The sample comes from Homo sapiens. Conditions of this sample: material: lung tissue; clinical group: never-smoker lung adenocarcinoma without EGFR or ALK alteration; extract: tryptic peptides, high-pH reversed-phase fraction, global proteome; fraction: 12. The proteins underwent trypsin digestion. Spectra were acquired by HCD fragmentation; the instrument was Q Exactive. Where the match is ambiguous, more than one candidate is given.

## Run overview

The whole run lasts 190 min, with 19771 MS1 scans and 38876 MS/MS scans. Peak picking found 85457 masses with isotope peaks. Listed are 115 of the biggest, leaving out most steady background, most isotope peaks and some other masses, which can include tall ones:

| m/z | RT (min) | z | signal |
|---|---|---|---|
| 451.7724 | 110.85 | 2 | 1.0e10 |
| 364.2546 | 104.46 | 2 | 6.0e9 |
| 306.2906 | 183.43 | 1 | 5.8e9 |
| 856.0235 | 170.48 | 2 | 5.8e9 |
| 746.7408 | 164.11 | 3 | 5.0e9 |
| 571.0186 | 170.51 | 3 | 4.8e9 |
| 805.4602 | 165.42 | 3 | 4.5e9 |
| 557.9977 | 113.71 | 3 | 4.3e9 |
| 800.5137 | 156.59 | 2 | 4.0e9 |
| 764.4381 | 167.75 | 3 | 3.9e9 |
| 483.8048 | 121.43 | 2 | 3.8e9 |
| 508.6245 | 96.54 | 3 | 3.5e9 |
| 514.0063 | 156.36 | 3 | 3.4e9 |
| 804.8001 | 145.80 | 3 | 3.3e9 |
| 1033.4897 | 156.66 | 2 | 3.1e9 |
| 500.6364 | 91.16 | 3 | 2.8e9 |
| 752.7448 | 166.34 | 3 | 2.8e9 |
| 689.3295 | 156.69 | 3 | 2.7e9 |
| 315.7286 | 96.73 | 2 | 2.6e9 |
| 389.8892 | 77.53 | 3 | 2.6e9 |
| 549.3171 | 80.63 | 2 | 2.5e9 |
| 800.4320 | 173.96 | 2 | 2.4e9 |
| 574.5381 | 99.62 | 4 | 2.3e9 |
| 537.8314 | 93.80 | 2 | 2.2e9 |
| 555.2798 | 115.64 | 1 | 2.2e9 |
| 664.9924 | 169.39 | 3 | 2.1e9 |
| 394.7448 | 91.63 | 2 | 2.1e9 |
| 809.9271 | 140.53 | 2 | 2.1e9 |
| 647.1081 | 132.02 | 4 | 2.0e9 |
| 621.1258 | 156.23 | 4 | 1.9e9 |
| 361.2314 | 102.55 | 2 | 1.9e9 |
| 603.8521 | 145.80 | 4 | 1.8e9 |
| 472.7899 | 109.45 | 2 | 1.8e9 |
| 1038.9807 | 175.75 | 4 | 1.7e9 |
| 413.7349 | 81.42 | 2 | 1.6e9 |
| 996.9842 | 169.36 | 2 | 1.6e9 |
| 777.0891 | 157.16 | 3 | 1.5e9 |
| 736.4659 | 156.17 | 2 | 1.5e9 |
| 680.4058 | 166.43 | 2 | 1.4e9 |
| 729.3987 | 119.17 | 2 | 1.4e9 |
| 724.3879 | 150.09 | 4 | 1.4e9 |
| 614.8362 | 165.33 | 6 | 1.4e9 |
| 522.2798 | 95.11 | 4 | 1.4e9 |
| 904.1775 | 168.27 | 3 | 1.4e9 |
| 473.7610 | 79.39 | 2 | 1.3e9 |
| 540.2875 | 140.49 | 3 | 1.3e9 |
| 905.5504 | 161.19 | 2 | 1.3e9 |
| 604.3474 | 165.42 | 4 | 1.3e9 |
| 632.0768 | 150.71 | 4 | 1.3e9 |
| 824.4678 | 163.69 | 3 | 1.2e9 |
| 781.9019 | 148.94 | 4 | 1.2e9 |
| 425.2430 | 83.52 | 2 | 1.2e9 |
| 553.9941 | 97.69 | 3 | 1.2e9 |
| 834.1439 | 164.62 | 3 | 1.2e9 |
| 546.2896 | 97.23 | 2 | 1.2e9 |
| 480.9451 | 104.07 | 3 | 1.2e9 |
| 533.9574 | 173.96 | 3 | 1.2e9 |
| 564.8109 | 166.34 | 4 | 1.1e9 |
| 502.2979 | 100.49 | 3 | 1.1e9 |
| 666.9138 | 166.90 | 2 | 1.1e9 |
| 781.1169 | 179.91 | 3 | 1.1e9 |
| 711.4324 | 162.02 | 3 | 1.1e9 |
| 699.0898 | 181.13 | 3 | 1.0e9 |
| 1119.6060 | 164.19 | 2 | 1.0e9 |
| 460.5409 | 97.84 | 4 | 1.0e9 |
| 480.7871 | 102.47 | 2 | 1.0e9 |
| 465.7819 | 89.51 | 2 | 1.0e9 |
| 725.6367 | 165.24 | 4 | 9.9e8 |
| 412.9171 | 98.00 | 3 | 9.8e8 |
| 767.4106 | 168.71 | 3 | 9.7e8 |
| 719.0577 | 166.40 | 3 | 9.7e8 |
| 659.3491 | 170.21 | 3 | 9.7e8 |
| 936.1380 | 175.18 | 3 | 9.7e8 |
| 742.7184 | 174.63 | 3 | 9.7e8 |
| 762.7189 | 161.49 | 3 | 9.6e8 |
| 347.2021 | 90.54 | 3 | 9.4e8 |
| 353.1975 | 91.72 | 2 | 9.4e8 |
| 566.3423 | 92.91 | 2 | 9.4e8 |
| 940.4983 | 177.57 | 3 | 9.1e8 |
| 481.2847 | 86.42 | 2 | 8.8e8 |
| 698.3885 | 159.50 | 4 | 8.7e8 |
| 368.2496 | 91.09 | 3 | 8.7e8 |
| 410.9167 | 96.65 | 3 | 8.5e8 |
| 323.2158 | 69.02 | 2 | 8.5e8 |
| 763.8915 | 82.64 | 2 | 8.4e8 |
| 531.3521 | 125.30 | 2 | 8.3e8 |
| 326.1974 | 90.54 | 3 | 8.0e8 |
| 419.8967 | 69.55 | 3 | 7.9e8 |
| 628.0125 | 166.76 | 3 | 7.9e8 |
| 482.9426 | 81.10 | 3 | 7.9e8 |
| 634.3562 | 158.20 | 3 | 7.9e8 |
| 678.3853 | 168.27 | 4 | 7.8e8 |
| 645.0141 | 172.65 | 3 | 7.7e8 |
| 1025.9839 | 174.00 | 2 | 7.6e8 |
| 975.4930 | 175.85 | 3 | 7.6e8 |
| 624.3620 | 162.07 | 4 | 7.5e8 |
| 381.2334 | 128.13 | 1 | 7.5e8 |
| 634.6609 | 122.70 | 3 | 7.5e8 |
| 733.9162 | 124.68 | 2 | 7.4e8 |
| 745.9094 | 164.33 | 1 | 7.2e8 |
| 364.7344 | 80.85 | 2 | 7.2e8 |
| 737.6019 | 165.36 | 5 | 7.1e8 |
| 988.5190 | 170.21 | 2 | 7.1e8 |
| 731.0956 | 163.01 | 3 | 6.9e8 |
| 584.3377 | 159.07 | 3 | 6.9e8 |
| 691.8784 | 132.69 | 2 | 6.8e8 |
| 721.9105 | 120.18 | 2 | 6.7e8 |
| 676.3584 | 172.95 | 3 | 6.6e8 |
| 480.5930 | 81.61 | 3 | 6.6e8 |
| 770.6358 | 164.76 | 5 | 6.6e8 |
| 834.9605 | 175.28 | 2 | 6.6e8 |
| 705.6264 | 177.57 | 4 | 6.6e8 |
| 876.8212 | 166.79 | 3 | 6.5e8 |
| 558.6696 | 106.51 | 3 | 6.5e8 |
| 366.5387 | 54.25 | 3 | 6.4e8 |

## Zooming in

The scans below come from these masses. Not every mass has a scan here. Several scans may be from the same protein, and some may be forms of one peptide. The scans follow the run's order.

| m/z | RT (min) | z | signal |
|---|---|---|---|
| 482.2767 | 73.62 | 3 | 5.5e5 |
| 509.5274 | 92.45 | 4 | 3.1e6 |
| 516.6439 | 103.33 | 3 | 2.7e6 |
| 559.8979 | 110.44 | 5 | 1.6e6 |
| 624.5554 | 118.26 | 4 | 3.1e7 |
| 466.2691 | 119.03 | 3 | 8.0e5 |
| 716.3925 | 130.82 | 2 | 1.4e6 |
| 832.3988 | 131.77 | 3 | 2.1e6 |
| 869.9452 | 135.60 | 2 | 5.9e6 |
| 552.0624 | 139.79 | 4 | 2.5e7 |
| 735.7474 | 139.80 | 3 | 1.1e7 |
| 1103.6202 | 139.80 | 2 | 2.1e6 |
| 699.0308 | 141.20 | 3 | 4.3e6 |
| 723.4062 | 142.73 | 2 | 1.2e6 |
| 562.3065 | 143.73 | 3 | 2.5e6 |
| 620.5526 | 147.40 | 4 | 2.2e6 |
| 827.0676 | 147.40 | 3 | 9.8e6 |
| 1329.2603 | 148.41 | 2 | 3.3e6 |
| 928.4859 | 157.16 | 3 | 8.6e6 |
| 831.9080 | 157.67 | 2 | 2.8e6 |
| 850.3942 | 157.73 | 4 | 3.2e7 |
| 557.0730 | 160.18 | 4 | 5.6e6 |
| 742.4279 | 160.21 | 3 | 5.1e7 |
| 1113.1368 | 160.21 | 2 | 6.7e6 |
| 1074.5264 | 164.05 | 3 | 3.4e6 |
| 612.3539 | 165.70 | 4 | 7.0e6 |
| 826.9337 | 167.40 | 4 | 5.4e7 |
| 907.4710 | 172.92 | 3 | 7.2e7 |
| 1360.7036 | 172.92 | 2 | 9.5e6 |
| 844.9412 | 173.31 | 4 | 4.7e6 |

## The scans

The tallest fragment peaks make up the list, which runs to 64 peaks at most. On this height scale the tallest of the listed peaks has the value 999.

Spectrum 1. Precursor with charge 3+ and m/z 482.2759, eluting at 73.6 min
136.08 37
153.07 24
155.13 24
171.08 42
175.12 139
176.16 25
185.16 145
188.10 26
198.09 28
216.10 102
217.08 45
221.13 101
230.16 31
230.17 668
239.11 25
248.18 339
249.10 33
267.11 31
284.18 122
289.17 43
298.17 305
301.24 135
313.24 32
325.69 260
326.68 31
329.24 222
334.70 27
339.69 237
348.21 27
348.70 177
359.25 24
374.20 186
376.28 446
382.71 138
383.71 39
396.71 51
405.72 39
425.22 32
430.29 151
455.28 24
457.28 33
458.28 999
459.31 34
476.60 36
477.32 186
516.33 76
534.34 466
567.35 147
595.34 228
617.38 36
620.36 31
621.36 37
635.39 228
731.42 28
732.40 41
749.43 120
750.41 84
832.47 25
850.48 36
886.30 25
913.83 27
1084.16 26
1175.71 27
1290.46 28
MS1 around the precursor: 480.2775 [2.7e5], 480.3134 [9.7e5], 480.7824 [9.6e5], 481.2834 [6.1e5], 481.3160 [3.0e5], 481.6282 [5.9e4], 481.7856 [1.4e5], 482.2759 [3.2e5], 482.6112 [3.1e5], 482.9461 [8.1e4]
Plausible peptides:
1. (+229.16)-VEHTNTGTK(+229.16) (prob. 99%)
Source protein: Glycogen phosphorylase, liver form (PYGL, P06737)
Identified fragments: internal TN-28 188.10 | internal TN-18 198.09 | internal TN 216.10 | y2-18^2+ 230.16 | tag ion 230.17 | internal HT 239.11 | internal EH-18 249.10 | internal EH 267.11 | b3-18^2+ 289.17 | b3^2+ 298.17 | a1 301.24 | b1 329.24 | b4-18^2+ 339.69 | b4^2+ 348.70 | y1-17 359.25 | y1 376.28 | b5-18^2+ 396.71 | b5^2+ 405.72 | a2 430.29 | b2 458.28 | y2-18 459.31 | p-17^3+ 476.60 | y2 477.32 | y3-18 516.33 | y3 534.34 | a3 567.35 | b3 595.34 | y4-18 617.38 | y4 635.39 | y5-18 731.42 | y5-17 732.40 | y5 749.43 | y6-18 832.47 | y6 850.48

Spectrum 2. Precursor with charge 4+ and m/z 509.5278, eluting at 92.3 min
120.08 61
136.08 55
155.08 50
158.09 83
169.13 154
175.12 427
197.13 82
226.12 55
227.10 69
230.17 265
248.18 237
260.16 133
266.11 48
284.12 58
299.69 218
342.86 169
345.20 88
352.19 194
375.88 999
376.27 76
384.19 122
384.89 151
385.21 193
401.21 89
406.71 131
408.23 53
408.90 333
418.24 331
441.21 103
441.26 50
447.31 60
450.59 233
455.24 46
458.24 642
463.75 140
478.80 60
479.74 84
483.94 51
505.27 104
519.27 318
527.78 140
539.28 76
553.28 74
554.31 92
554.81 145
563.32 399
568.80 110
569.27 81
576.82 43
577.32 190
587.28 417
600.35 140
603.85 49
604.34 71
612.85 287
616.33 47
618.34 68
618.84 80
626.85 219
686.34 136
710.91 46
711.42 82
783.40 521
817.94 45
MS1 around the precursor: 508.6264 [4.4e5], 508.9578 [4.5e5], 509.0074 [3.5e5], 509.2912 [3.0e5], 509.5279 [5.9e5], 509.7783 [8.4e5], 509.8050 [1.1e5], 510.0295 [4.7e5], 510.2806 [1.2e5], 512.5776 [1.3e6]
Plausible peptides:
1. (+229.16)-DRDGRPQVVPVEGPER (prob. 99%)
Source protein: Tenascin-X (TNXB, P22105)
Identified fragments: internal GP 155.08 | y1-17 158.09 | internal VP-28 169.13 | y1 175.12 | internal VP 197.13 | internal PQ 226.12 | internal PE 227.10 | tag ion 230.17 | internal EGP-18 266.11 | internal EGP 284.12 | b1 345.20 | b7^3+ 352.19 | y3-17 384.19 | b8^3+ 385.21 | y3 401.21 | b5-17^2+ 406.71 | b9^3+ 418.24 | y4-17 441.21 | b10^3+ 450.59 | b6-17^2+ 455.24 | y4 458.24 | b6^2+ 463.75 | p-17^4+ 505.27 | b7-17^2+ 519.27 | b7^2+ 527.78 | b8-17^2+ 568.80 | y5-18 569.27 | b8^2+ 577.32 | y5 587.28 | b3 616.33 | b9-17^2+ 618.34 | b9^2+ 626.85 | y6 686.34 | y7 783.40 | b13^2+ 817.94

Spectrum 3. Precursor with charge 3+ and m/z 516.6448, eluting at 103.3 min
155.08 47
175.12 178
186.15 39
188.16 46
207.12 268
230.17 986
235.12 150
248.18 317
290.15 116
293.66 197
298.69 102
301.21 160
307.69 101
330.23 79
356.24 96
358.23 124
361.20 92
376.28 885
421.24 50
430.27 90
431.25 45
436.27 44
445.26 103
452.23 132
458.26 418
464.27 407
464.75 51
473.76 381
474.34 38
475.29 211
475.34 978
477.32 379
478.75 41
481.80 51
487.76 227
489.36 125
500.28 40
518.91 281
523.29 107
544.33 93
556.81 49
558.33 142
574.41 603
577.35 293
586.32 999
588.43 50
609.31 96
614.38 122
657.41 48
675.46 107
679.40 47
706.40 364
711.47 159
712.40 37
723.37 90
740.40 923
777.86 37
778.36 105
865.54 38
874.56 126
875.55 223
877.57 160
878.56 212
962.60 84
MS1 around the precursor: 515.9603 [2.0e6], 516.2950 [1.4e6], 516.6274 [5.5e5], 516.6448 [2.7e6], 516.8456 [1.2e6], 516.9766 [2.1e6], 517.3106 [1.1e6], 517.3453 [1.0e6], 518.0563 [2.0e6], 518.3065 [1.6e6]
Plausible peptides:
1. (+229.16)-PMQPGPHVVK(+229.16) (prob. 99%)
Source protein: Filamin-B (FLNB, O75369)
Identified fragments: internal PG 155.08 | internal PH-28 207.12 | tag ion 230.17 | internal PH 235.12 | y4^2+ 356.24 | y1 376.28 | a2 430.27 | b2 458.26 | y2 475.34 | b7-18^2+ 478.75 | y7^2+ 481.80 | b7^2+ 487.76 | a3 558.33 | y3 574.41 | b3 586.32 | y4 711.47 | a5 712.40 | b5-17 723.37 | b5 740.40 | y6 865.54 | y7 962.60

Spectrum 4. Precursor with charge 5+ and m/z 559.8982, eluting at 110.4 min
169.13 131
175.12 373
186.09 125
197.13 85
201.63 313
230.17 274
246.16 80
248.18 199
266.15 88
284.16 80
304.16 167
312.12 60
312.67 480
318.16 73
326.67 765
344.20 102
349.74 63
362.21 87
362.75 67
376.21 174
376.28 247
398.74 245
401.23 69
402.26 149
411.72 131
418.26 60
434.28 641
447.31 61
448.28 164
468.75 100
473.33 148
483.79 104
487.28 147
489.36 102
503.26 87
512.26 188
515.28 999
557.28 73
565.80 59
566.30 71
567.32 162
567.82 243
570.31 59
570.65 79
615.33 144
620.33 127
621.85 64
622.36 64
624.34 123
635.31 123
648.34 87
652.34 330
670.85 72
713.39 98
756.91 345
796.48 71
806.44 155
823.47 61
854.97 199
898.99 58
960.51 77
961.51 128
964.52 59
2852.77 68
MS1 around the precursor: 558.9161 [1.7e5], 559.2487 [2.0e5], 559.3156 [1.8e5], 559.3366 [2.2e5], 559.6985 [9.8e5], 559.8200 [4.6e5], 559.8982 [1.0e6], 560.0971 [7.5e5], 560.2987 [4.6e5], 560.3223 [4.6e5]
Plausible peptides:
1. (+229.16)-NGNHVANSPVSIM(+15.99)VVQSEIGDARR (prob. 90%)
Source protein: Filamin-B (FLNB, O75369)
Identified fragments: internal PV-28 169.13 | y1 175.12 | internal AN 186.09 | internal PV 197.13 | y3^2+ 201.63 | tag ion 230.17 | internal SPV-18 266.15 | internal SPV 284.16 | b4-17^2+ 318.16 | b4^2+ 326.67 | y6^2+ 344.20 | b5^2+ 376.21 | b2 401.23 | y3 402.26 | b6^2+ 411.72 | b7^2+ 468.75 | a3 487.28 | b8-18^2+ 503.26 | b8^2+ 512.26 | b3 515.28 | y5-17 557.28 | y10^2+ 565.80 | y10^2+ isotope 566.30 | y11^2+ 615.33 | a4 624.34 | b4-17 635.31 | b4 652.34

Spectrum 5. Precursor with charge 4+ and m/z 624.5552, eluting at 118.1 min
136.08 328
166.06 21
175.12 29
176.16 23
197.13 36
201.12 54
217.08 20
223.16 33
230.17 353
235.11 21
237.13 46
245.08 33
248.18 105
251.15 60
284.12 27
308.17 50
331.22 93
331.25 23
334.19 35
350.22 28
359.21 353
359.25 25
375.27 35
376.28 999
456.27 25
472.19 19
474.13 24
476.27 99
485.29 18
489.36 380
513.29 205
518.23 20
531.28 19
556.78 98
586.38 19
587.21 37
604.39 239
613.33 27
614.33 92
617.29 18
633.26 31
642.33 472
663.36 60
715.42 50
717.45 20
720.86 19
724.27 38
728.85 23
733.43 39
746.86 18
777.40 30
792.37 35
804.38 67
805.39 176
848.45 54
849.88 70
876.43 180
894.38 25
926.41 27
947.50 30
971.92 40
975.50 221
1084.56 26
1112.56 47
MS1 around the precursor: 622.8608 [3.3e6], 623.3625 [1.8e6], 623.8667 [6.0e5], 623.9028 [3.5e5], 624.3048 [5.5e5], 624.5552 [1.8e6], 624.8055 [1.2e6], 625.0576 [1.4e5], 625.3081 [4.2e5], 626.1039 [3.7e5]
Plausible peptides:
1. (+229.16)-EPGEYAVHIM(+15.99)C(+57.02)DDEDIK(+229.16) (prob. 90%)
Source protein: Filamin-B (FLNB, O75369)
Identified fragments: immonium Y 136.08 | internal DE-28 217.08 | internal HI-28 223.16 | tag ion 230.17 | internal YA 235.11 | internal VH 237.13 | internal DE 245.08 | internal HI 251.15 | internal PGE 284.12 | internal AVH 308.17 | a1 331.22 | internal VHI 350.22 | b1 359.21 | y1-17 359.25 | y1 376.28 | b2 456.27 | a3 485.29 | y2 489.36 | b3 513.29 | b8^2+ 556.78 | y3-18 586.38 | y3 604.39 | b9^2+ 613.33 | a4 614.33 | internal PGEYAV 617.29 | b4 642.33 | y4-18 715.42 | y4 733.43 | a5 777.40 | b5 805.39 | y5 848.45 | b6 876.43 | a7 947.50 | b7 975.50 | a8 1084.56 | b8 1112.56

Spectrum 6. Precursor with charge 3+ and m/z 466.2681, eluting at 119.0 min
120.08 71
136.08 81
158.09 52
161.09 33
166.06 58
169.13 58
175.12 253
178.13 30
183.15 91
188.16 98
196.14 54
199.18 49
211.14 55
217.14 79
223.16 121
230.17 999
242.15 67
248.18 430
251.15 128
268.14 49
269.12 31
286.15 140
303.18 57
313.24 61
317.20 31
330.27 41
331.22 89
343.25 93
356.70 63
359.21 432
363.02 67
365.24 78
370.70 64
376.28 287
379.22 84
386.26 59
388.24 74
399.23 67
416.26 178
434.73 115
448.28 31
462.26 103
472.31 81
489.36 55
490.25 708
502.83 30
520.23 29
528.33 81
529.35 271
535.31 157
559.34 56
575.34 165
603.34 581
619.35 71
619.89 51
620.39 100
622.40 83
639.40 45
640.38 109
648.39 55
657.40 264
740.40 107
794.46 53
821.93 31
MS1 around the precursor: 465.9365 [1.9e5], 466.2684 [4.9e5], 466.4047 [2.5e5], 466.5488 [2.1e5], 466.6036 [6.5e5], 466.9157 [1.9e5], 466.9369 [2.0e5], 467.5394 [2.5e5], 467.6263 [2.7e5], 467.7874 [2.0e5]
Plausible peptides:
1. (+229.16)-EMLHQIIQR (prob. 99%)
Source protein: Tumor necrosis factor alpha-induced protein 8 (TNFAIP8, O95379)
Identified fragments: y1-17 158.09 | y1 175.12 | internal LH-28 223.16 | tag ion 230.17 | internal QI 242.15 | internal LH 251.15 | y2-17 286.15 | y2 303.18 | a1 331.22 | b1 359.21 | b4^2+ 370.70 | y3-17 399.23 | y3 416.26 | b5^2+ 434.73 | a2 462.26 | b2 490.25 | y4 529.35 | a3 575.34 | b3 603.34 | y5-17 640.38 | y5 657.40 | b4 740.40 | y6 794.46

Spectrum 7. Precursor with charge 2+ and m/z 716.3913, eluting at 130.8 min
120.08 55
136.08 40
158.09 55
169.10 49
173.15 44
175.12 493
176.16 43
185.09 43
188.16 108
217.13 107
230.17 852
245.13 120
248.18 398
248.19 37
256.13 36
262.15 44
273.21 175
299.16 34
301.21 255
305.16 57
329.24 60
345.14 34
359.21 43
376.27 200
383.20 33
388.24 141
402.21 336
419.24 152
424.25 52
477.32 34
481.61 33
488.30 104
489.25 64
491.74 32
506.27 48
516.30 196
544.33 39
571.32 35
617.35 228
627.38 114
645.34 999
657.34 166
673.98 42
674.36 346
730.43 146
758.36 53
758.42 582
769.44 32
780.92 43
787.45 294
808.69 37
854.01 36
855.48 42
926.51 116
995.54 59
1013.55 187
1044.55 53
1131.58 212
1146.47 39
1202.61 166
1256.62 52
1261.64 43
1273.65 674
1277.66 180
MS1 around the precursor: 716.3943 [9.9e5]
Plausible peptides:
1. (+229.16)-ASQEIPASPFR (prob. 99%)
Source protein: Filamin-B (FLNB, O75369)
Identified fragments: immonium F 120.08 | y1-17 158.09 | internal PA 169.10 | y1 175.12 | internal SP 185.09 | internal PF-28 217.13 | tag ion 230.17 | internal PF 245.13 | internal PAS 256.13 | a1 273.21 | b1 301.21 | y2-17 305.16 | internal SQE 345.14 | b2 388.24 | y3-17 402.21 | y3 419.24 | a3 488.30 | y4-17 489.25 | y4 506.27 | b3 516.30 | a4 617.35 | b4 645.34 | y6-17 657.34 | y6 674.36 | a5 730.43 | b5 758.42 | y7-18 769.44 | y7 787.45 | b6 855.48 | b7 926.51 | b8-18 995.54 | b8 1013.55 | y9 1044.55 | y10 1131.58

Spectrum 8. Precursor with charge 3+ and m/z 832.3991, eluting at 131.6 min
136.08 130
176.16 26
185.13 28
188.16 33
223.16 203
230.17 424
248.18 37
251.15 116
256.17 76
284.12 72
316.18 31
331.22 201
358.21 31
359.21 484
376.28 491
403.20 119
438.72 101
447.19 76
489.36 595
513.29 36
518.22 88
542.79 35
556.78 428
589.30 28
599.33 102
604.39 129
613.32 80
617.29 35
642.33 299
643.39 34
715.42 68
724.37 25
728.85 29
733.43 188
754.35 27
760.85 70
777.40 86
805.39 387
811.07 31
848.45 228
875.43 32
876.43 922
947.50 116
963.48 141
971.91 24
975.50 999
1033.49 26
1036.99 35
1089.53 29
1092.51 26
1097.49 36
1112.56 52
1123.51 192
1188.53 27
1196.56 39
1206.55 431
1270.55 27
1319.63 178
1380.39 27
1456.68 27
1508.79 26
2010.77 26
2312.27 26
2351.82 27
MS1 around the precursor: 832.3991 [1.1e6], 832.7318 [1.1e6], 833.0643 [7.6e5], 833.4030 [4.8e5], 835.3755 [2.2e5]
Same neutral mass as scan 5, at another charge, but 14 min later. Shared peaks include that scan's b7, b8, b8^2+, b9^2+, y1, y2, y3 and y4.
Plausible peptides:
1. (+229.16)-EPGEYAVHIM(+15.99)C(+57.02)DDEDIK(+229.16) (prob. 99%)
Source protein: Filamin-B (FLNB, O75369)
Identified fragments: immonium Y 136.08 | internal HI-28 223.16 | tag ion 230.17 | internal HI 251.15 | internal PGE 284.12 | a1 331.22 | y4-18^2+ 358.21 | b1 359.21 | y1 376.28 | internal PGEY 447.19 | y2 489.36 | b3 513.29 | internal PGEYA 518.22 | b8^2+ 556.78 | y3 604.39 | b9^2+ 613.32 | internal PGEYAV 617.29 | b4 642.33 | y4-18 715.42 | y10-64^2+ 728.85 | y4 733.43 | y10^2+ 760.85 | a5 777.40 | b5 805.39 | p-64^3+ 811.07 | b6 876.43 | a7 947.50 | y6 963.48 | b7 975.50 | b8 1112.56 | y7 1123.51 | y8-64 1206.55 | y8 1270.55 | y9-64 1319.63

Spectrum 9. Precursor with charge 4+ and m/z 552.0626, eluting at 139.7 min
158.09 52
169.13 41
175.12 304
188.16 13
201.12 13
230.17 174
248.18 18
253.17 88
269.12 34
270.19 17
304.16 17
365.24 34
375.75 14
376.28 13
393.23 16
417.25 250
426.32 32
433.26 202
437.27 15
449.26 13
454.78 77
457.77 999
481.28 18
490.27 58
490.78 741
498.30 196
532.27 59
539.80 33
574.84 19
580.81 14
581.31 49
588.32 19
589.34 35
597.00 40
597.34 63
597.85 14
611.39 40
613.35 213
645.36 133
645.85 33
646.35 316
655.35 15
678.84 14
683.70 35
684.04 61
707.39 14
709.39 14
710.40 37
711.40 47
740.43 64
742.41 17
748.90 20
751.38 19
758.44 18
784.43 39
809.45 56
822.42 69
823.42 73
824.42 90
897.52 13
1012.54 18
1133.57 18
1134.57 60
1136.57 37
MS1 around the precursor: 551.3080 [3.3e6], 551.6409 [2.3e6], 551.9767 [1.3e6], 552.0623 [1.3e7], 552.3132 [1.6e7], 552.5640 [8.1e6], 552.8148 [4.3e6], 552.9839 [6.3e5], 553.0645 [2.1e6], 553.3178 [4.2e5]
Plausible peptides:
1. (+229.16)-YK(+229.16)DDPVDLRLDIER (prob. 99%)
Source protein: Thyroid hormone receptor-associated protein 3 (THRAP3, Q9Y2W1)
Identified fragments: y1-17 158.09 | y1 175.12 | tag ion 230.17 | internal LR 270.19 | y2 304.16 | a1 365.24 | b2^2+ 375.75 | b1 393.23 | y3 417.25 | b3^2+ 433.26 | y7-17^2+ 449.26 | y7^2+ 457.77 | b4^2+ 490.78 | internal DLRL 498.30 | y4 532.27 | internal K(+229.16)DD 588.32 | b11^3+ 597.00 | b11^3+ isotope 597.34 | y10^2+ 613.35 | y5 645.36 | b7^2+ 646.35 | y6-17 784.43 | y7-17 897.52 | y8-17 1012.54

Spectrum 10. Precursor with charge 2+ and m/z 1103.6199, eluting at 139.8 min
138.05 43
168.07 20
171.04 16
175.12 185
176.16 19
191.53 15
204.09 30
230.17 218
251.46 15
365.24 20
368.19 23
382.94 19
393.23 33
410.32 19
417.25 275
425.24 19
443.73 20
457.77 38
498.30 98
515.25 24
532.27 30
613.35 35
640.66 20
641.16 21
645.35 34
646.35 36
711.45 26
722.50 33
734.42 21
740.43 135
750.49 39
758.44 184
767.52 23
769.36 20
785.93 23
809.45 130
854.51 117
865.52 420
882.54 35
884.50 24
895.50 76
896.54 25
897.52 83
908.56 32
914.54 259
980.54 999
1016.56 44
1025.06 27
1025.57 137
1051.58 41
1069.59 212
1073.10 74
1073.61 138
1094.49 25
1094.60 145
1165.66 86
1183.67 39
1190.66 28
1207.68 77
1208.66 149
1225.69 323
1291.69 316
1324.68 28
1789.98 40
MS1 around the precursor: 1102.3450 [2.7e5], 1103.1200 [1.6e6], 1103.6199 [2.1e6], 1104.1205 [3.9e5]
Plausible peptides:
1. (+229.16)-YK(+229.16)DDPVDLRLDIER at M+1 (prob. 99%)
Source protein: Thyroid hormone receptor-associated protein 3 (THRAP3, Q9Y2W1)
Identified fragments: y1 175.12 | tag ion 230.17 | a1 365.24 | b1 393.23 | y3 417.25 | internal PVDL 425.24 | y7^2+ 457.77 | internal DLRL 498.30 | y4-17 515.25 | y4 532.27 | y10^2+ 613.35 | y5 645.35 | b7^2+ 646.35 | a2 722.50 | b2 750.49 | b3 865.52 | y7-17 897.52 | y7 914.54 | b4 980.54 | p-17^2+ 1094.60 | y10-18 1207.68 | y10-17 1208.66 | y10 1225.69 | b7 1291.69

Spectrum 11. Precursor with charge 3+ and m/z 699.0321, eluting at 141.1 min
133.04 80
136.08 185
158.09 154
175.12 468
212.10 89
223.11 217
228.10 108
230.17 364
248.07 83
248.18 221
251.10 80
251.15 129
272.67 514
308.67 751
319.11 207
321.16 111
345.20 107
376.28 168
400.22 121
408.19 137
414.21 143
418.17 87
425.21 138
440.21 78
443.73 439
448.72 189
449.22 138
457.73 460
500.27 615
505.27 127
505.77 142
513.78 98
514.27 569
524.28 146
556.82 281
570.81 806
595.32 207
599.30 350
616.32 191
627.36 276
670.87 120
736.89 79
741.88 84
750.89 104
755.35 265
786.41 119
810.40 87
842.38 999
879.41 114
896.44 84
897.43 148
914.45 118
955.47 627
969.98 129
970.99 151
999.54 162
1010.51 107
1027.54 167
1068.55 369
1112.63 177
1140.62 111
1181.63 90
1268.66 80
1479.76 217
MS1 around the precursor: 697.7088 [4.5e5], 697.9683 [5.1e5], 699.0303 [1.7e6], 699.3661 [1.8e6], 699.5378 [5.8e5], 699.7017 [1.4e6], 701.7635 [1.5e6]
Plausible peptides:
1. (+229.16)-DRDPNSLLISC(+57.02)AVSYR (prob. 99%)
Source protein: Tenascin-X (TNXB, P22105)
Identified fragments: immonium C(cam) 133.04 | immonium Y 136.08 | y1-17 158.09 | y1 175.12 | internal PN 212.10 | internal SY-28 223.11 | tag ion 230.17 | internal SC(+57.02) 248.07 | internal SY 251.10 | b2^2+ 251.15 | b3^2+ 308.67 | internal SC(+57.02)A 319.11 | y2-17 321.16 | b1 345.20 | y3-17 408.19 | b5^2+ 414.21 | internal SC(+57.02)AV 418.17 | y3 425.21 | b6-18^2+ 448.72 | b6-17^2+ 449.22 | b6^2+ 457.73 | b7-18^2+ 505.27 | b7-18^2+ isotope 505.77 | b7^2+ 514.27 | y4 524.28 | b8^2+ 570.81 | y5 595.32 | b3-17 599.30 | b3 616.32 | b9^2+ 627.36 | b10^2+ 670.87 | b11-18^2+ 741.88 | b11^2+ 750.89 | y6 755.35 | b12^2+ 786.41 | b5-17 810.40 | y7 842.38 | b6-18 896.44 | b6-17 897.43 | b6 914.45 | y8 955.47 | a7 999.54 | b7-17 1010.51 | b7 1027.54 | y9 1068.55 | a8 1112.63 | b8 1140.62 | y10 1181.63 | y11 1268.66 | y13 1479.76

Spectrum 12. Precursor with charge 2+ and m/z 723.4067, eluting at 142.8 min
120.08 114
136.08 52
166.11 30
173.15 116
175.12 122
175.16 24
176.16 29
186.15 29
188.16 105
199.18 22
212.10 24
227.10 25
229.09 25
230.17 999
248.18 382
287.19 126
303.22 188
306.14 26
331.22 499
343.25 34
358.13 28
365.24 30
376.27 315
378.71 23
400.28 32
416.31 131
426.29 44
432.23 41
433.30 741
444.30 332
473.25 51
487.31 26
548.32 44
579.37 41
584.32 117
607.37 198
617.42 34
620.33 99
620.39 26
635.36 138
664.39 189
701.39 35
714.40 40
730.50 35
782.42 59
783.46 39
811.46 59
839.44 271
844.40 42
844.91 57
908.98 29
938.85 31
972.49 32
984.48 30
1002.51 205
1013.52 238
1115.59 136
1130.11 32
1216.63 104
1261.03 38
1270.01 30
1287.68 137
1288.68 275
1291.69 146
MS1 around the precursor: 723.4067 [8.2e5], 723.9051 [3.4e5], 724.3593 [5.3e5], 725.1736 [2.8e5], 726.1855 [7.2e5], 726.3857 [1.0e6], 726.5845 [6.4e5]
Plausible peptides:
1. (+229.16)-TLYGFSDGK(+229.16) (prob. 99%)
Source protein: Tenascin-X (TNXB, P22105)
Identified fragments: immonium F 120.08 | immonium Y 136.08 | tag ion 230.17 | a1 303.22 | b1 331.22 | y1 376.27 | a2 416.31 | b2-18 426.29 | y2 433.30 | b2 444.30 | y3 548.32 | a3 579.37 | b3 607.37 | y4 635.36 | b4 664.39 | p-18^2+ 714.40 | y5 782.42 | a5 783.46 | b5 811.46 | y6 839.44 | y7 1002.51 | b7 1013.52 | y8 1115.59

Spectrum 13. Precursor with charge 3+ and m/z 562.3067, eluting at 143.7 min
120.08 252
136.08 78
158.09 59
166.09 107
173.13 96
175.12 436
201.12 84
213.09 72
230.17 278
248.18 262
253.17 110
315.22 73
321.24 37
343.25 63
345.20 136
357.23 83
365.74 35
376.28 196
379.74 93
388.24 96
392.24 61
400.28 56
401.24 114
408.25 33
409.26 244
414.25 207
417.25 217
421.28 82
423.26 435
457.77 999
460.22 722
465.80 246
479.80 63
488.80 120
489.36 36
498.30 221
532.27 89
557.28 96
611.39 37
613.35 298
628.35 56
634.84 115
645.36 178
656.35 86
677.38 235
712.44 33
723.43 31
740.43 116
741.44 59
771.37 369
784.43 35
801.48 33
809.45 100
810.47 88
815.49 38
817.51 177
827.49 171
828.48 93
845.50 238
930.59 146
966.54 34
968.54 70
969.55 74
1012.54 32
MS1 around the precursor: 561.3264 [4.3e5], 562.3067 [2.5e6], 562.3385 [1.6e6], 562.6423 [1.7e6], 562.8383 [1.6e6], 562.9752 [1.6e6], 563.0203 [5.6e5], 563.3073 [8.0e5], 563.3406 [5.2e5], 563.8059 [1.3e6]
Compared with scan 9, this peptide measures about 520.32 Da lighter. Shared peaks include scan 9's y1, y3, y4, y5, y7^2+ and y10^2+.
Plausible peptides:
1. (+229.16)-DDPVDLRLDIER (prob. 99%)
Source protein: Thyroid hormone receptor-associated protein 3 (THRAP3, Q9Y2W1)
Identified fragments: y1-17 158.09 | y1 175.12 | internal DP 213.09 | tag ion 230.17 | b1 345.20 | y3 417.25 | y7^2+ 457.77 | b2 460.22 | internal DLRL 498.30 | y4 532.27 | b3 557.28 | y10^2+ 613.35 | a4 628.35 | b9^2+ 634.84 | y5 645.36 | b4 656.35 | b5 771.37 | y6-17 784.43 | y8-17 1012.54

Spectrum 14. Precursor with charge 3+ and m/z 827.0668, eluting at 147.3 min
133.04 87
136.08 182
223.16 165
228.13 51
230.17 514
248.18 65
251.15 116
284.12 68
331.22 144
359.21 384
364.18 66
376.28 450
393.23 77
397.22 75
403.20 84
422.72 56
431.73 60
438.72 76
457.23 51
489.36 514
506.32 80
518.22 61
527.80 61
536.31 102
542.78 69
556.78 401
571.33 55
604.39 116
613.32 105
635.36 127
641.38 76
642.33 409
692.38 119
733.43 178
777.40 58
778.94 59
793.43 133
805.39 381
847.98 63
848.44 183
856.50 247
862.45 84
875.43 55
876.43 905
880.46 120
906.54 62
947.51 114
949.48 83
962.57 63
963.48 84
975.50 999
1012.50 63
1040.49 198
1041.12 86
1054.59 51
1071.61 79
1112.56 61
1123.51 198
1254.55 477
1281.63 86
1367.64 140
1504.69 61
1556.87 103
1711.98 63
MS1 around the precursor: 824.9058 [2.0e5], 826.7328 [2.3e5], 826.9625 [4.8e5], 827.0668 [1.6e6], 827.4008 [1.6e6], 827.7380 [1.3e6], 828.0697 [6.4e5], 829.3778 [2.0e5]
Relative to scan 8, the neutral mass is about 16.00 Da lighter. Recurring here: scan 8's b8^2+, b9^2+, y1, y2, y3, y4, y6 and y7. Shifted by that mass: scan 8's y8 to 1254.55.
Plausible peptides:
1. (+229.16)-EPGEYAVHIMC(+57.02)DDEDIK(+229.16) (prob. 99%)
Source protein: Filamin-B (FLNB, O75369)
Identified fragments: immonium C(cam) 133.04 | immonium Y 136.08 | internal HI-28 223.16 | tag ion 230.17 | internal HI 251.15 | internal PGE 284.12 | a1 331.22 | b1 359.21 | y1 376.28 | y2 489.36 | internal PGEYA 518.22 | b8^2+ 556.78 | y3 604.39 | b9^2+ 613.32 | b4 642.33 | y4 733.43 | a5 777.40 | b5 805.39 | b6 876.43 | a7 947.51 | y6 963.48 | b7 975.50 | b8 1112.56 | y7 1123.51 | y8 1254.55 | y9 1367.64 | y10 1504.69

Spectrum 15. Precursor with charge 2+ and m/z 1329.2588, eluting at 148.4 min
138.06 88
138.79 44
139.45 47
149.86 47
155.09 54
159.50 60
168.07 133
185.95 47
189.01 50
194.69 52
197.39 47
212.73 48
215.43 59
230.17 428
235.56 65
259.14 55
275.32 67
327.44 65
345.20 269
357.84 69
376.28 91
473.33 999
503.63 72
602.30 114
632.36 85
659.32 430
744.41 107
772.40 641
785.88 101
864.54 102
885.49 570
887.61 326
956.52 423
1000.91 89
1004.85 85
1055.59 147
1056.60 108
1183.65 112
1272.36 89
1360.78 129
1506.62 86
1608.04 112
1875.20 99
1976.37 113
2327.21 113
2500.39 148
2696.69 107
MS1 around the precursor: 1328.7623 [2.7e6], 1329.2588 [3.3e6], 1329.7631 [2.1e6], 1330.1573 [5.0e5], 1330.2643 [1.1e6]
Plausible peptides:
1. (+229.16)-DAGEGLLAVQITDQEGK(+229.16)PK(+229.16) at M+1 (prob. 99%)
Source protein: Filamin-B (FLNB, O75369)
Identified fragments: tag ion 230.17 | b1 345.20 | y1 376.28 | y2 473.33 | b4 602.30 | b5 659.32 | a6 744.41 | b6 772.40 | b7 885.49 | y4 887.61 | b8 956.52 | b9 1055.59 | b10 1183.65 | y8 1360.78

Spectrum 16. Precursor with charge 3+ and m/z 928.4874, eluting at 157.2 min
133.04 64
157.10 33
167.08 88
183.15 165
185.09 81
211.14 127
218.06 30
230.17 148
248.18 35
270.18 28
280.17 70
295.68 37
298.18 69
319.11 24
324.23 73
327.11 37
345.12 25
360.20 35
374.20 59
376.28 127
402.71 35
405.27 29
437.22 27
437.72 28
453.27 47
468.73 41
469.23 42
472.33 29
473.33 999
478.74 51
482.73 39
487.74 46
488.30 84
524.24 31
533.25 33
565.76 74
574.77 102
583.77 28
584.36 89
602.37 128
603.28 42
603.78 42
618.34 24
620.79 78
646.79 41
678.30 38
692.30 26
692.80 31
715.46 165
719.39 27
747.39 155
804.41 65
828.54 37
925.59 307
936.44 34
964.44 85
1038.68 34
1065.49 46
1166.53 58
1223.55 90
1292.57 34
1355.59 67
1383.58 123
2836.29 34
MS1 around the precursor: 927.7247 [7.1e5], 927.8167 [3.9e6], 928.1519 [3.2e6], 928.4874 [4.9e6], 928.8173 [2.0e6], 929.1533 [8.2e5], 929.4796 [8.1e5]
Plausible peptides:
1. (+229.16)-TGM(+15.99)FEGC(+57.02)TTGC(+57.02)PSLLPILEPK(+229.16) at M+1 (prob. 85%)
2. (+229.16)-TGMFEGC(+57.02)TTGC(+57.02)P(+15.99)SLLPILEPK(+229.16) at M+1 (prob. 5%)
The site of the modification is ambiguous.
Source protein: Epidermal retinol dehydrogenase 2 (SDR16C5, Q8N3Y7)
Identified fragments (best match): immonium C(cam) 133.04 | tag ion 230.17 | internal PSL-18 280.17 | internal PSL 298.18 | internal GC(+57.02)T 319.11 | internal LLP 324.23 | internal C(+57.02)PS-18 327.11 | internal C(+57.02)PS 345.12 | y1 376.28 | internal PILE 453.27 | y2 473.33 | y3-18 584.36 | y3 602.37 | b4-64 618.34 | y4 715.46 | b5-64 747.39 | b6-64 804.41 | y5 828.54 | y6 925.59 | b7-64 964.44 | y7 1038.68 | b8-64 1065.49 | b9-64 1166.53 | b10-64 1223.55 | b11-64 1383.58

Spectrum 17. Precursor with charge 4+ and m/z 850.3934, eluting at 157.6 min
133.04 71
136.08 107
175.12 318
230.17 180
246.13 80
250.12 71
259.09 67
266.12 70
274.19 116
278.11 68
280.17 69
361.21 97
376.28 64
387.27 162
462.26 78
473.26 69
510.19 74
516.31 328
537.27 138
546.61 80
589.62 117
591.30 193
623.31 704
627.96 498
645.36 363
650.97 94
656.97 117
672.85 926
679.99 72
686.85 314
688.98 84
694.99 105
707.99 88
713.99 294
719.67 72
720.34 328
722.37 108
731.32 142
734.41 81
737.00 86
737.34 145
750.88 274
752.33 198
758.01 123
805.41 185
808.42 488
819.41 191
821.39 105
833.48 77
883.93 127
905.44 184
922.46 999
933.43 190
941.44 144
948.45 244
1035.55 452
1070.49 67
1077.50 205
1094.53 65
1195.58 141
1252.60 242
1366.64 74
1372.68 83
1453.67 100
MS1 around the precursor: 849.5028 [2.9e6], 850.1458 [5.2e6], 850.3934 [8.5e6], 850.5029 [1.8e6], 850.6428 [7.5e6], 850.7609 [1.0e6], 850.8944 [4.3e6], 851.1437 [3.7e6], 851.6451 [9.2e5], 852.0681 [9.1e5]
Plausible peptides:
1. (+229.16)-MTEEEVEM(+15.99)LVAGHEDSNGC(+57.02)INYEELVR (prob. 98%)
Source protein: a variant or close relative of Myosin light polypeptide 6 (MYL6, P60660)
Identified fragments: immonium C(cam) 133.04 | immonium Y 136.08 | y1 175.12 | tag ion 230.17 | internal NY-28 250.12 | internal EE 259.09 | internal AGH 266.12 | y2 274.19 | internal NY 278.11 | b1 361.21 | y3 387.27 | b2 462.26 | y4 516.31 | b3 591.30 | y5 645.36 | b4 720.34 | y6 808.42 | y7-17 905.44 | y7 922.46 | b6 948.45 | y8 1035.55 | b7 1077.50 | y9 1195.58 | y10 1252.60 | y11 1366.64 | b10-64 1372.68 | y12 1453.67

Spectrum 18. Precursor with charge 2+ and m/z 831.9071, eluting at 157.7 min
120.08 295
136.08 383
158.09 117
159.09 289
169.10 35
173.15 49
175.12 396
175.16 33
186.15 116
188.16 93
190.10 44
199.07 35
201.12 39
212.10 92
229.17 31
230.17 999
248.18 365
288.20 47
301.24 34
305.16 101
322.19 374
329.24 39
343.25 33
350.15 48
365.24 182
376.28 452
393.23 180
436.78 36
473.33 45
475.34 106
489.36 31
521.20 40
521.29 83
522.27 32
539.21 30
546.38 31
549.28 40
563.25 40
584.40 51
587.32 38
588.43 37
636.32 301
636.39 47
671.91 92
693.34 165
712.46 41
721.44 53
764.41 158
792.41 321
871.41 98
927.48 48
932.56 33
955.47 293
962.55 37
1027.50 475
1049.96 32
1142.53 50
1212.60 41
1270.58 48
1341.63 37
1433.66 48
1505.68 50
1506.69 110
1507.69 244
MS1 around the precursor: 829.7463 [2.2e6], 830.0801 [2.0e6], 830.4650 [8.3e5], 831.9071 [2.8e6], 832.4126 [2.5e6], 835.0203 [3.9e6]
Plausible peptides:
1. (+229.16)-YQDGVYWAEFR (prob. 99%)
Source protein: Angiopoietin-related protein 2 (ANGPTL2, Q9UKU9) (or a close relative)
Identified fragments: immonium F 120.08 | immonium Y 136.08 | y1-17 158.09 | immonium W 159.09 | y1 175.12 | tag ion 230.17 | y2-17 305.16 | y2 322.19 | internal YW 350.15 | a1 365.24 | b1 393.23 | b2 521.29 | y4 522.27 | y9-17^2+ 563.25 | b3 636.32 | b4 693.34 | a5 764.41 | b5 792.41 | y6 871.41 | a6 927.48 | b6 955.47 | y8 1027.50 | y9 1142.53 | b8 1212.60 | y10 1270.58 | b9 1341.63

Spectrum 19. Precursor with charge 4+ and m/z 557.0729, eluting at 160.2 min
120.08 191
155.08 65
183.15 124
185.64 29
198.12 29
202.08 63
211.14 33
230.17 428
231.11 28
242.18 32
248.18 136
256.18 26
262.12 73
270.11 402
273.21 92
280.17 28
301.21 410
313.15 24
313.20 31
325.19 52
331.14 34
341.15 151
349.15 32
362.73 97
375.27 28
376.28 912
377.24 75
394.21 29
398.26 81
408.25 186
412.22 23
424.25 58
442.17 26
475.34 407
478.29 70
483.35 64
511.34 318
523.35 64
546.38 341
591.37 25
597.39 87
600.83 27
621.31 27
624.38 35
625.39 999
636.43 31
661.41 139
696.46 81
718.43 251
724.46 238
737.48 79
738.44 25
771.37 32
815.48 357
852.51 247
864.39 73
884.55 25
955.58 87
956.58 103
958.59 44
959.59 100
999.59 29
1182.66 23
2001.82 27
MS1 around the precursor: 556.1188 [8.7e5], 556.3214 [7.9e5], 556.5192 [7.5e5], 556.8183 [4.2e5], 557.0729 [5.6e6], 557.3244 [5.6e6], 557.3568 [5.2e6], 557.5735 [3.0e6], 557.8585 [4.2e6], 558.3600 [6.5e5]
Plausible peptides:
1. (+229.16)-APLNVQFNSPLPGDAVK(+229.16) (prob. 99%)
Source protein: Filamin-B (FLNB, O75369)
Identified fragments: immonium F 120.08 | internal PG 155.08 | internal PL-28 183.15 | internal NS 202.08 | internal PL 211.14 | tag ion 230.17 | internal FN 262.12 | internal PGD 270.11 | a1 273.21 | b1 301.21 | internal PLN 325.19 | internal FNS-18 331.14 | internal PGDA 341.15 | internal FNS 349.15 | y1 376.28 | b2 398.26 | y6^2+ 408.25 | internal NSPL 412.22 | internal PLNV 424.25 | y2 475.34 | a3 483.35 | b3 511.34 | y3 546.38 | a4 597.39 | b4 625.39 | y4 661.41 | a5 696.46 | y5 718.43 | b5 724.46 | y6 815.48 | b6 852.51 | b7 999.59

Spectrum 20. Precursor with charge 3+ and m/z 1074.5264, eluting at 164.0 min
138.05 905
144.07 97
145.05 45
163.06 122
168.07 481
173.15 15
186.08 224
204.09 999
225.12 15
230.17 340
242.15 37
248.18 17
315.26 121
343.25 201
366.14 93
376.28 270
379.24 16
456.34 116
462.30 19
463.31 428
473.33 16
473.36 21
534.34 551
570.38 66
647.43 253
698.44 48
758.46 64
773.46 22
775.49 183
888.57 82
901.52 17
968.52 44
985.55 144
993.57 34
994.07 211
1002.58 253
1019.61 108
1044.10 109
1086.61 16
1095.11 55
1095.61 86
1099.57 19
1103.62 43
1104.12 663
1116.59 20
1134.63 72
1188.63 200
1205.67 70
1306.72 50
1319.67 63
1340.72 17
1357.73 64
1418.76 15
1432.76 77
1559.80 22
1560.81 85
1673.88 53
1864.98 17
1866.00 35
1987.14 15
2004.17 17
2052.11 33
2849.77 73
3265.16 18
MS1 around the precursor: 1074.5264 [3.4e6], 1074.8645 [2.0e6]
Plausible peptides:
1. (+229.16)-ILN(+1216.42)QTADMLQLASK(+229.16) at M+1 (prob. 90%)
Source protein: Angiopoietin-related protein 2 (ANGPTL2, Q9UKU9)
Identified fragments: ox HexNAc fragment 138.05 | ox HexNAc fragment 144.07 | ox HexNAc-2H2O 168.07 | ox HexNAc-H2O 186.08 | ox HexNAc 204.09 | tag ion 230.17 | internal LQ 242.15 | a1 315.26 | b1 343.25 | ox HexHexNAc 366.14 | y1 376.28 | y5-18^2+ 379.24 | b2 456.34 | y2 463.31 | y3 534.34 | b3 570.38 | y4 647.43 | b4 698.44 | y5-17 758.46 | y5 775.49 | y6 888.57 | b7-17 968.52 | b7 985.55 | y7-17 1002.58 | y7 1019.61 | b8-17 1099.57 | Y1^2+ 1104.12 | b8 1116.59 | y8 1134.63 | y9 1205.67 | y10 1306.72 | b10-17 1340.72 | b10 1357.73 | Y0 2004.17

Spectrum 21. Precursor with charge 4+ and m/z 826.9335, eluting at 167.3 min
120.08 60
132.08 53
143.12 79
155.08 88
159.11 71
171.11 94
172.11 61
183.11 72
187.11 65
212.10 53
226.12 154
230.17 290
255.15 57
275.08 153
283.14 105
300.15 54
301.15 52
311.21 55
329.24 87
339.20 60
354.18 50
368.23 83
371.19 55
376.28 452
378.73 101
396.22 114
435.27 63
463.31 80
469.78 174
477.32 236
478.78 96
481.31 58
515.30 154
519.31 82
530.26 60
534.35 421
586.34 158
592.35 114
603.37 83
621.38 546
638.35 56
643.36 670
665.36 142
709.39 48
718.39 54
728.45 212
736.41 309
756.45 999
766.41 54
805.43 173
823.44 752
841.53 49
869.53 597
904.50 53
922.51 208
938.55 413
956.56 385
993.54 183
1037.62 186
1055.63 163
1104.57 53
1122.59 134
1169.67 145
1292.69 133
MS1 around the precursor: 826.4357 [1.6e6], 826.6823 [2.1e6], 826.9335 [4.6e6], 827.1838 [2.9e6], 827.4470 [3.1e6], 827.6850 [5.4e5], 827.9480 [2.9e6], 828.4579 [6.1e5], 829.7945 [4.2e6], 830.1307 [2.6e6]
Plausible peptides:
1. (+229.16)-VGEAGLLSVDC(+57.02)SEAGPGALGLEAVSDSGTK(+229.16) (prob. 99%)
Source protein: Filamin-B (FLNB, O75369)
Identified fragments: internal GL-28 143.12 | internal GP 155.08 | internal SV-28 159.11 | internal GL 171.11 | internal SV 187.11 | internal GPG 212.10 | internal AGP 226.12 | tag ion 230.17 | internal AGPG 283.14 | internal GLE 300.15 | b1 329.24 | internal PGAL 339.20 | internal EAGL 371.19 | y1 376.28 | internal PGALG 396.22 | y2 477.32 | b3 515.30 | y3 534.35 | b4 586.34 | y4-18 603.37 | y4 621.38 | b5 643.36 | y5-18 718.39 | a6 728.45 | y5 736.41 | b6 756.45 | y6-18 805.43 | y6 823.44 | a7 841.53 | b7 869.53 | y7-18 904.50 | y7 922.51 | b8-18 938.55 | b8 956.56 | y8 993.54 | b9-18 1037.62 | b9 1055.63 | y9-18 1104.57 | y9 1122.59 | y11 1292.69

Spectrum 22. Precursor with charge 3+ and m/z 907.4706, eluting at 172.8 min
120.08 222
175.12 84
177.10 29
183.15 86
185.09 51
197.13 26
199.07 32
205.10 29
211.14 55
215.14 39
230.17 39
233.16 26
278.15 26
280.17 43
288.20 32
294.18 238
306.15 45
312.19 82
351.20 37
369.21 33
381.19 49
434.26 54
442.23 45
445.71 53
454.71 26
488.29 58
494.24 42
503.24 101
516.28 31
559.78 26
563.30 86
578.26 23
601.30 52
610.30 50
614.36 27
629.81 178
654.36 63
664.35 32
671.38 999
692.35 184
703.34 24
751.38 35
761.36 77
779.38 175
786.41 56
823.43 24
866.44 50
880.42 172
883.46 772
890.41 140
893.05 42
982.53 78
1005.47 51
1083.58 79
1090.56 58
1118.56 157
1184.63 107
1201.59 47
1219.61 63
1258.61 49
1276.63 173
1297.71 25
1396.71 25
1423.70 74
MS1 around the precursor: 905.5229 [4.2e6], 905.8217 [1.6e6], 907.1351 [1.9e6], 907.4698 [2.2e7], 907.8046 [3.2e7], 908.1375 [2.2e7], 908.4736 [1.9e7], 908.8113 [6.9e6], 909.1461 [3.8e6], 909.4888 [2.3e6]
Plausible peptides:
1. (+229.16)-GFEESEPLTGFLTTVPDGPTQLR (prob. 99%)
Source protein: Tenascin-X (TNXB, P22105)
Identified fragments: immonium F 120.08 | y1 175.12 | internal GF-28 177.10 | internal PL-28 183.15 | internal VP 197.13 | internal GF 205.10 | internal PL 211.14 | internal LT 215.14 | tag ion 230.17 | y2 288.20 | internal PLT-18 294.18 | internal TGF 306.15 | internal PLT 312.19 | internal PLTG 369.21 | b2 434.26 | y8^2+ 442.23 | internal PLTGF 516.28 | b3 563.30 | y5 614.36 | y6-17 654.36 | a4 664.35 | y6 671.38 | b4 692.35 | a5 751.38 | b5-18 761.36 | b5 779.38 | y7 786.41 | y8-17 866.44 | y8 883.46 | b6-18 890.41 | y9 982.53 | b7 1005.47 | y10 1083.58 | a8 1090.56 | b8 1118.56 | y11 1184.63 | b9-18 1201.59 | b9 1219.61 | b10-18 1258.61 | b10 1276.63 | y12 1297.71 | b11 1423.70

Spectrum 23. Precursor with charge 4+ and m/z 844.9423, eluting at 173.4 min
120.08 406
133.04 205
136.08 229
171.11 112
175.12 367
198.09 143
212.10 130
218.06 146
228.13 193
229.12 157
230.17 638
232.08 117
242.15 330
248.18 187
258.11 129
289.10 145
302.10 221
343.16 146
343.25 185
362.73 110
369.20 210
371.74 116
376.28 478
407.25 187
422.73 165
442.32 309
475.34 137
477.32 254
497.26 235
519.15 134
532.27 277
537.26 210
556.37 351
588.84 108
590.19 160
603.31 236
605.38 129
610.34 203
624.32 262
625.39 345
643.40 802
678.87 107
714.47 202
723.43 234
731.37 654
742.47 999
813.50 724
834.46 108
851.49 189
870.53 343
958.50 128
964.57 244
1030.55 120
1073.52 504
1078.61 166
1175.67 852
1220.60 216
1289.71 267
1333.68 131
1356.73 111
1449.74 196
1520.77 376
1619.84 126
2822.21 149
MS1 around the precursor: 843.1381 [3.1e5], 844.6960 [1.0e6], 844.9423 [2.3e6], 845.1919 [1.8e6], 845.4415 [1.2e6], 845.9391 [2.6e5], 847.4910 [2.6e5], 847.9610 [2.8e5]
Plausible peptides:
1. (+229.16)-LVNSVAGC(+57.02)ADDALAGLVAC(+57.02)NPNLQLLQGHR at M+1 (prob. 99%)
Source protein: Triokinase/FMN cyclase (TKFC, Q3LXA3)
Identified fragments: immonium C(cam) 133.04 | internal VA 171.11 | y1 175.12 | internal NP 212.10 | internal GC(+57.02) 218.06 | internal NL 228.13 | tag ion 230.17 | internal C(+57.02)A 232.08 | internal LQ 242.15 | internal AGC(+57.02) 289.10 | internal ADD 302.10 | b1 343.25 | y3 369.20 | b2 442.32 | y4 497.26 | b3 556.37 | y5 610.34 | b4-18 625.39 | b4 643.40 | a5 714.47 | y6 723.43 | b5 742.47 | b6 813.50 | y7-17 834.46 | y7 851.49 | b7 870.53 | y8 964.57 | b8 1030.55 | y9 1078.61 | y10 1175.67 | y11 1289.71 | y12 1449.74 | y13 1520.77 | y14 1619.84

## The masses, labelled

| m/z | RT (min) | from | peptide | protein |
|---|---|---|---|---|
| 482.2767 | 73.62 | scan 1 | (+229.16)-VEHTNTGTK(+229.16) | PYGL |
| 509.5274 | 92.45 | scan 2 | (+229.16)-DRDGRPQVVPVEGPER | TNXB |
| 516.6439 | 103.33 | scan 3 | (+229.16)-PMQPGPHVVK(+229.16) | FLNB |
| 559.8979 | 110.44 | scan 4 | (+229.16)-NGNHVANSPVSIM(+15.99)VVQSEIGDARR | FLNB |
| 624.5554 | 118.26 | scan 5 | (+229.16)-EPGEYAVHIM(+15.99)C(+57.02)DDEDIK(+229.16) | FLNB |
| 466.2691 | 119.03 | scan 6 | (+229.16)-EMLHQIIQR | TNFAIP8 |
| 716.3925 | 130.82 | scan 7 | (+229.16)-ASQEIPASPFR | FLNB |
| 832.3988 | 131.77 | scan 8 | (+229.16)-EPGEYAVHIM(+15.99)C(+57.02)DDEDIK(+229.16) | FLNB |
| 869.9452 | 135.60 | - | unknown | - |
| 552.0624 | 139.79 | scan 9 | (+229.16)-YK(+229.16)DDPVDLRLDIER | THRAP3 |
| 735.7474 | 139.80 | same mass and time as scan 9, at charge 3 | (+229.16)-YK(+229.16)DDPVDLRLDIER | THRAP3 |
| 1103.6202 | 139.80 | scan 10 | (+229.16)-YK(+229.16)DDPVDLRLDIER at M+1 | THRAP3 |
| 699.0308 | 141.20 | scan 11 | (+229.16)-DRDPNSLLISC(+57.02)AVSYR | TNXB |
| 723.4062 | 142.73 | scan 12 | (+229.16)-TLYGFSDGK(+229.16) | TNXB |
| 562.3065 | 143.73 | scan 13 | (+229.16)-DDPVDLRLDIER | THRAP3 |
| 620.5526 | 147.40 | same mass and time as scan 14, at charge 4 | (+229.16)-EPGEYAVHIMC(+57.02)DDEDIK(+229.16) | FLNB |
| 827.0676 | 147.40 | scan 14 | (+229.16)-EPGEYAVHIMC(+57.02)DDEDIK(+229.16) | FLNB |
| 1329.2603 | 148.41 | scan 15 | (+229.16)-DAGEGLLAVQITDQEGK(+229.16)PK(+229.16) at M+1 | FLNB |
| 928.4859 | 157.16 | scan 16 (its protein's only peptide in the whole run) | (+229.16)-TGM(+15.99)FEGC(+57.02)TTGC(+57.02)PSLLPILEPK(+229.16) at M+1 (site uncertain) | SDR16C5 (rests on one peptide) |
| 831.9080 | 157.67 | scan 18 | (+229.16)-YQDGVYWAEFR | ANGPTL2 (or a close relative) |
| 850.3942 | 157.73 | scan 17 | (+229.16)-MTEEEVEM(+15.99)LVAGHEDSNGC(+57.02)INYEELVR | a variant or close relative of MYL6 |
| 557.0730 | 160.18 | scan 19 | (+229.16)-APLNVQFNSPLPGDAVK(+229.16) | FLNB |
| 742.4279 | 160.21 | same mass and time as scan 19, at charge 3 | (+229.16)-APLNVQFNSPLPGDAVK(+229.16) | FLNB |
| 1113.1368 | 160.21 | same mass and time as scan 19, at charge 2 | (+229.16)-APLNVQFNSPLPGDAVK(+229.16) | FLNB |
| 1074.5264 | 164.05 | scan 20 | (+229.16)-ILN(+1216.42)QTADMLQLASK(+229.16) at M+1 | ANGPTL2 |
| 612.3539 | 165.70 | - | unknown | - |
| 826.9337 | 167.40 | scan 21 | (+229.16)-VGEAGLLSVDC(+57.02)SEAGPGALGLEAVSDSGTK(+229.16) | FLNB |
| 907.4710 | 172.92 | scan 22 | (+229.16)-GFEESEPLTGFLTTVPDGPTQLR | TNXB |
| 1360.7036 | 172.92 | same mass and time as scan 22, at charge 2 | (+229.16)-GFEESEPLTGFLTTVPDGPTQLR | TNXB |
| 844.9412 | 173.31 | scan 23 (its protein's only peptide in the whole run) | (+229.16)-LVNSVAGC(+57.02)ADDALAGLVAC(+57.02)NPNLQLLQGHR at M+1 | TKFC (rests on one peptide) |

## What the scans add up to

- Scans 2, 11, 12 and 22: 4 peptides of Tenascin-X (TNXB, P22105). These scans cover residues 1195-1210, 1948-1956, 3830-3852 and 4172-4187 of its 4244 residues.
- Scans 3, 4, 5, 7, 8, 14, 15, 19 and 21: 7 peptides of Filamin-B (FLNB, O75369). These scans cover residues 420-429, 612-628, 826-836, 878-894, 1148-1177, 1546-1564 and 1981-2004 of its 2602 residues.
- Scans 9, 10 and 13: 2 peptides of Thyroid hormone receptor-associated protein 3 (THRAP3, Q9Y2W1). These scans cover residues 710-723 of its 955 residues.
- Scans 18 and 20: 2 peptides of Angiopoietin-related protein 2 (ANGPTL2, Q9UKU9). These scans cover residues 162-175 and 462-472 of its 493 residues. 1 of the peptides could also come from a close relative.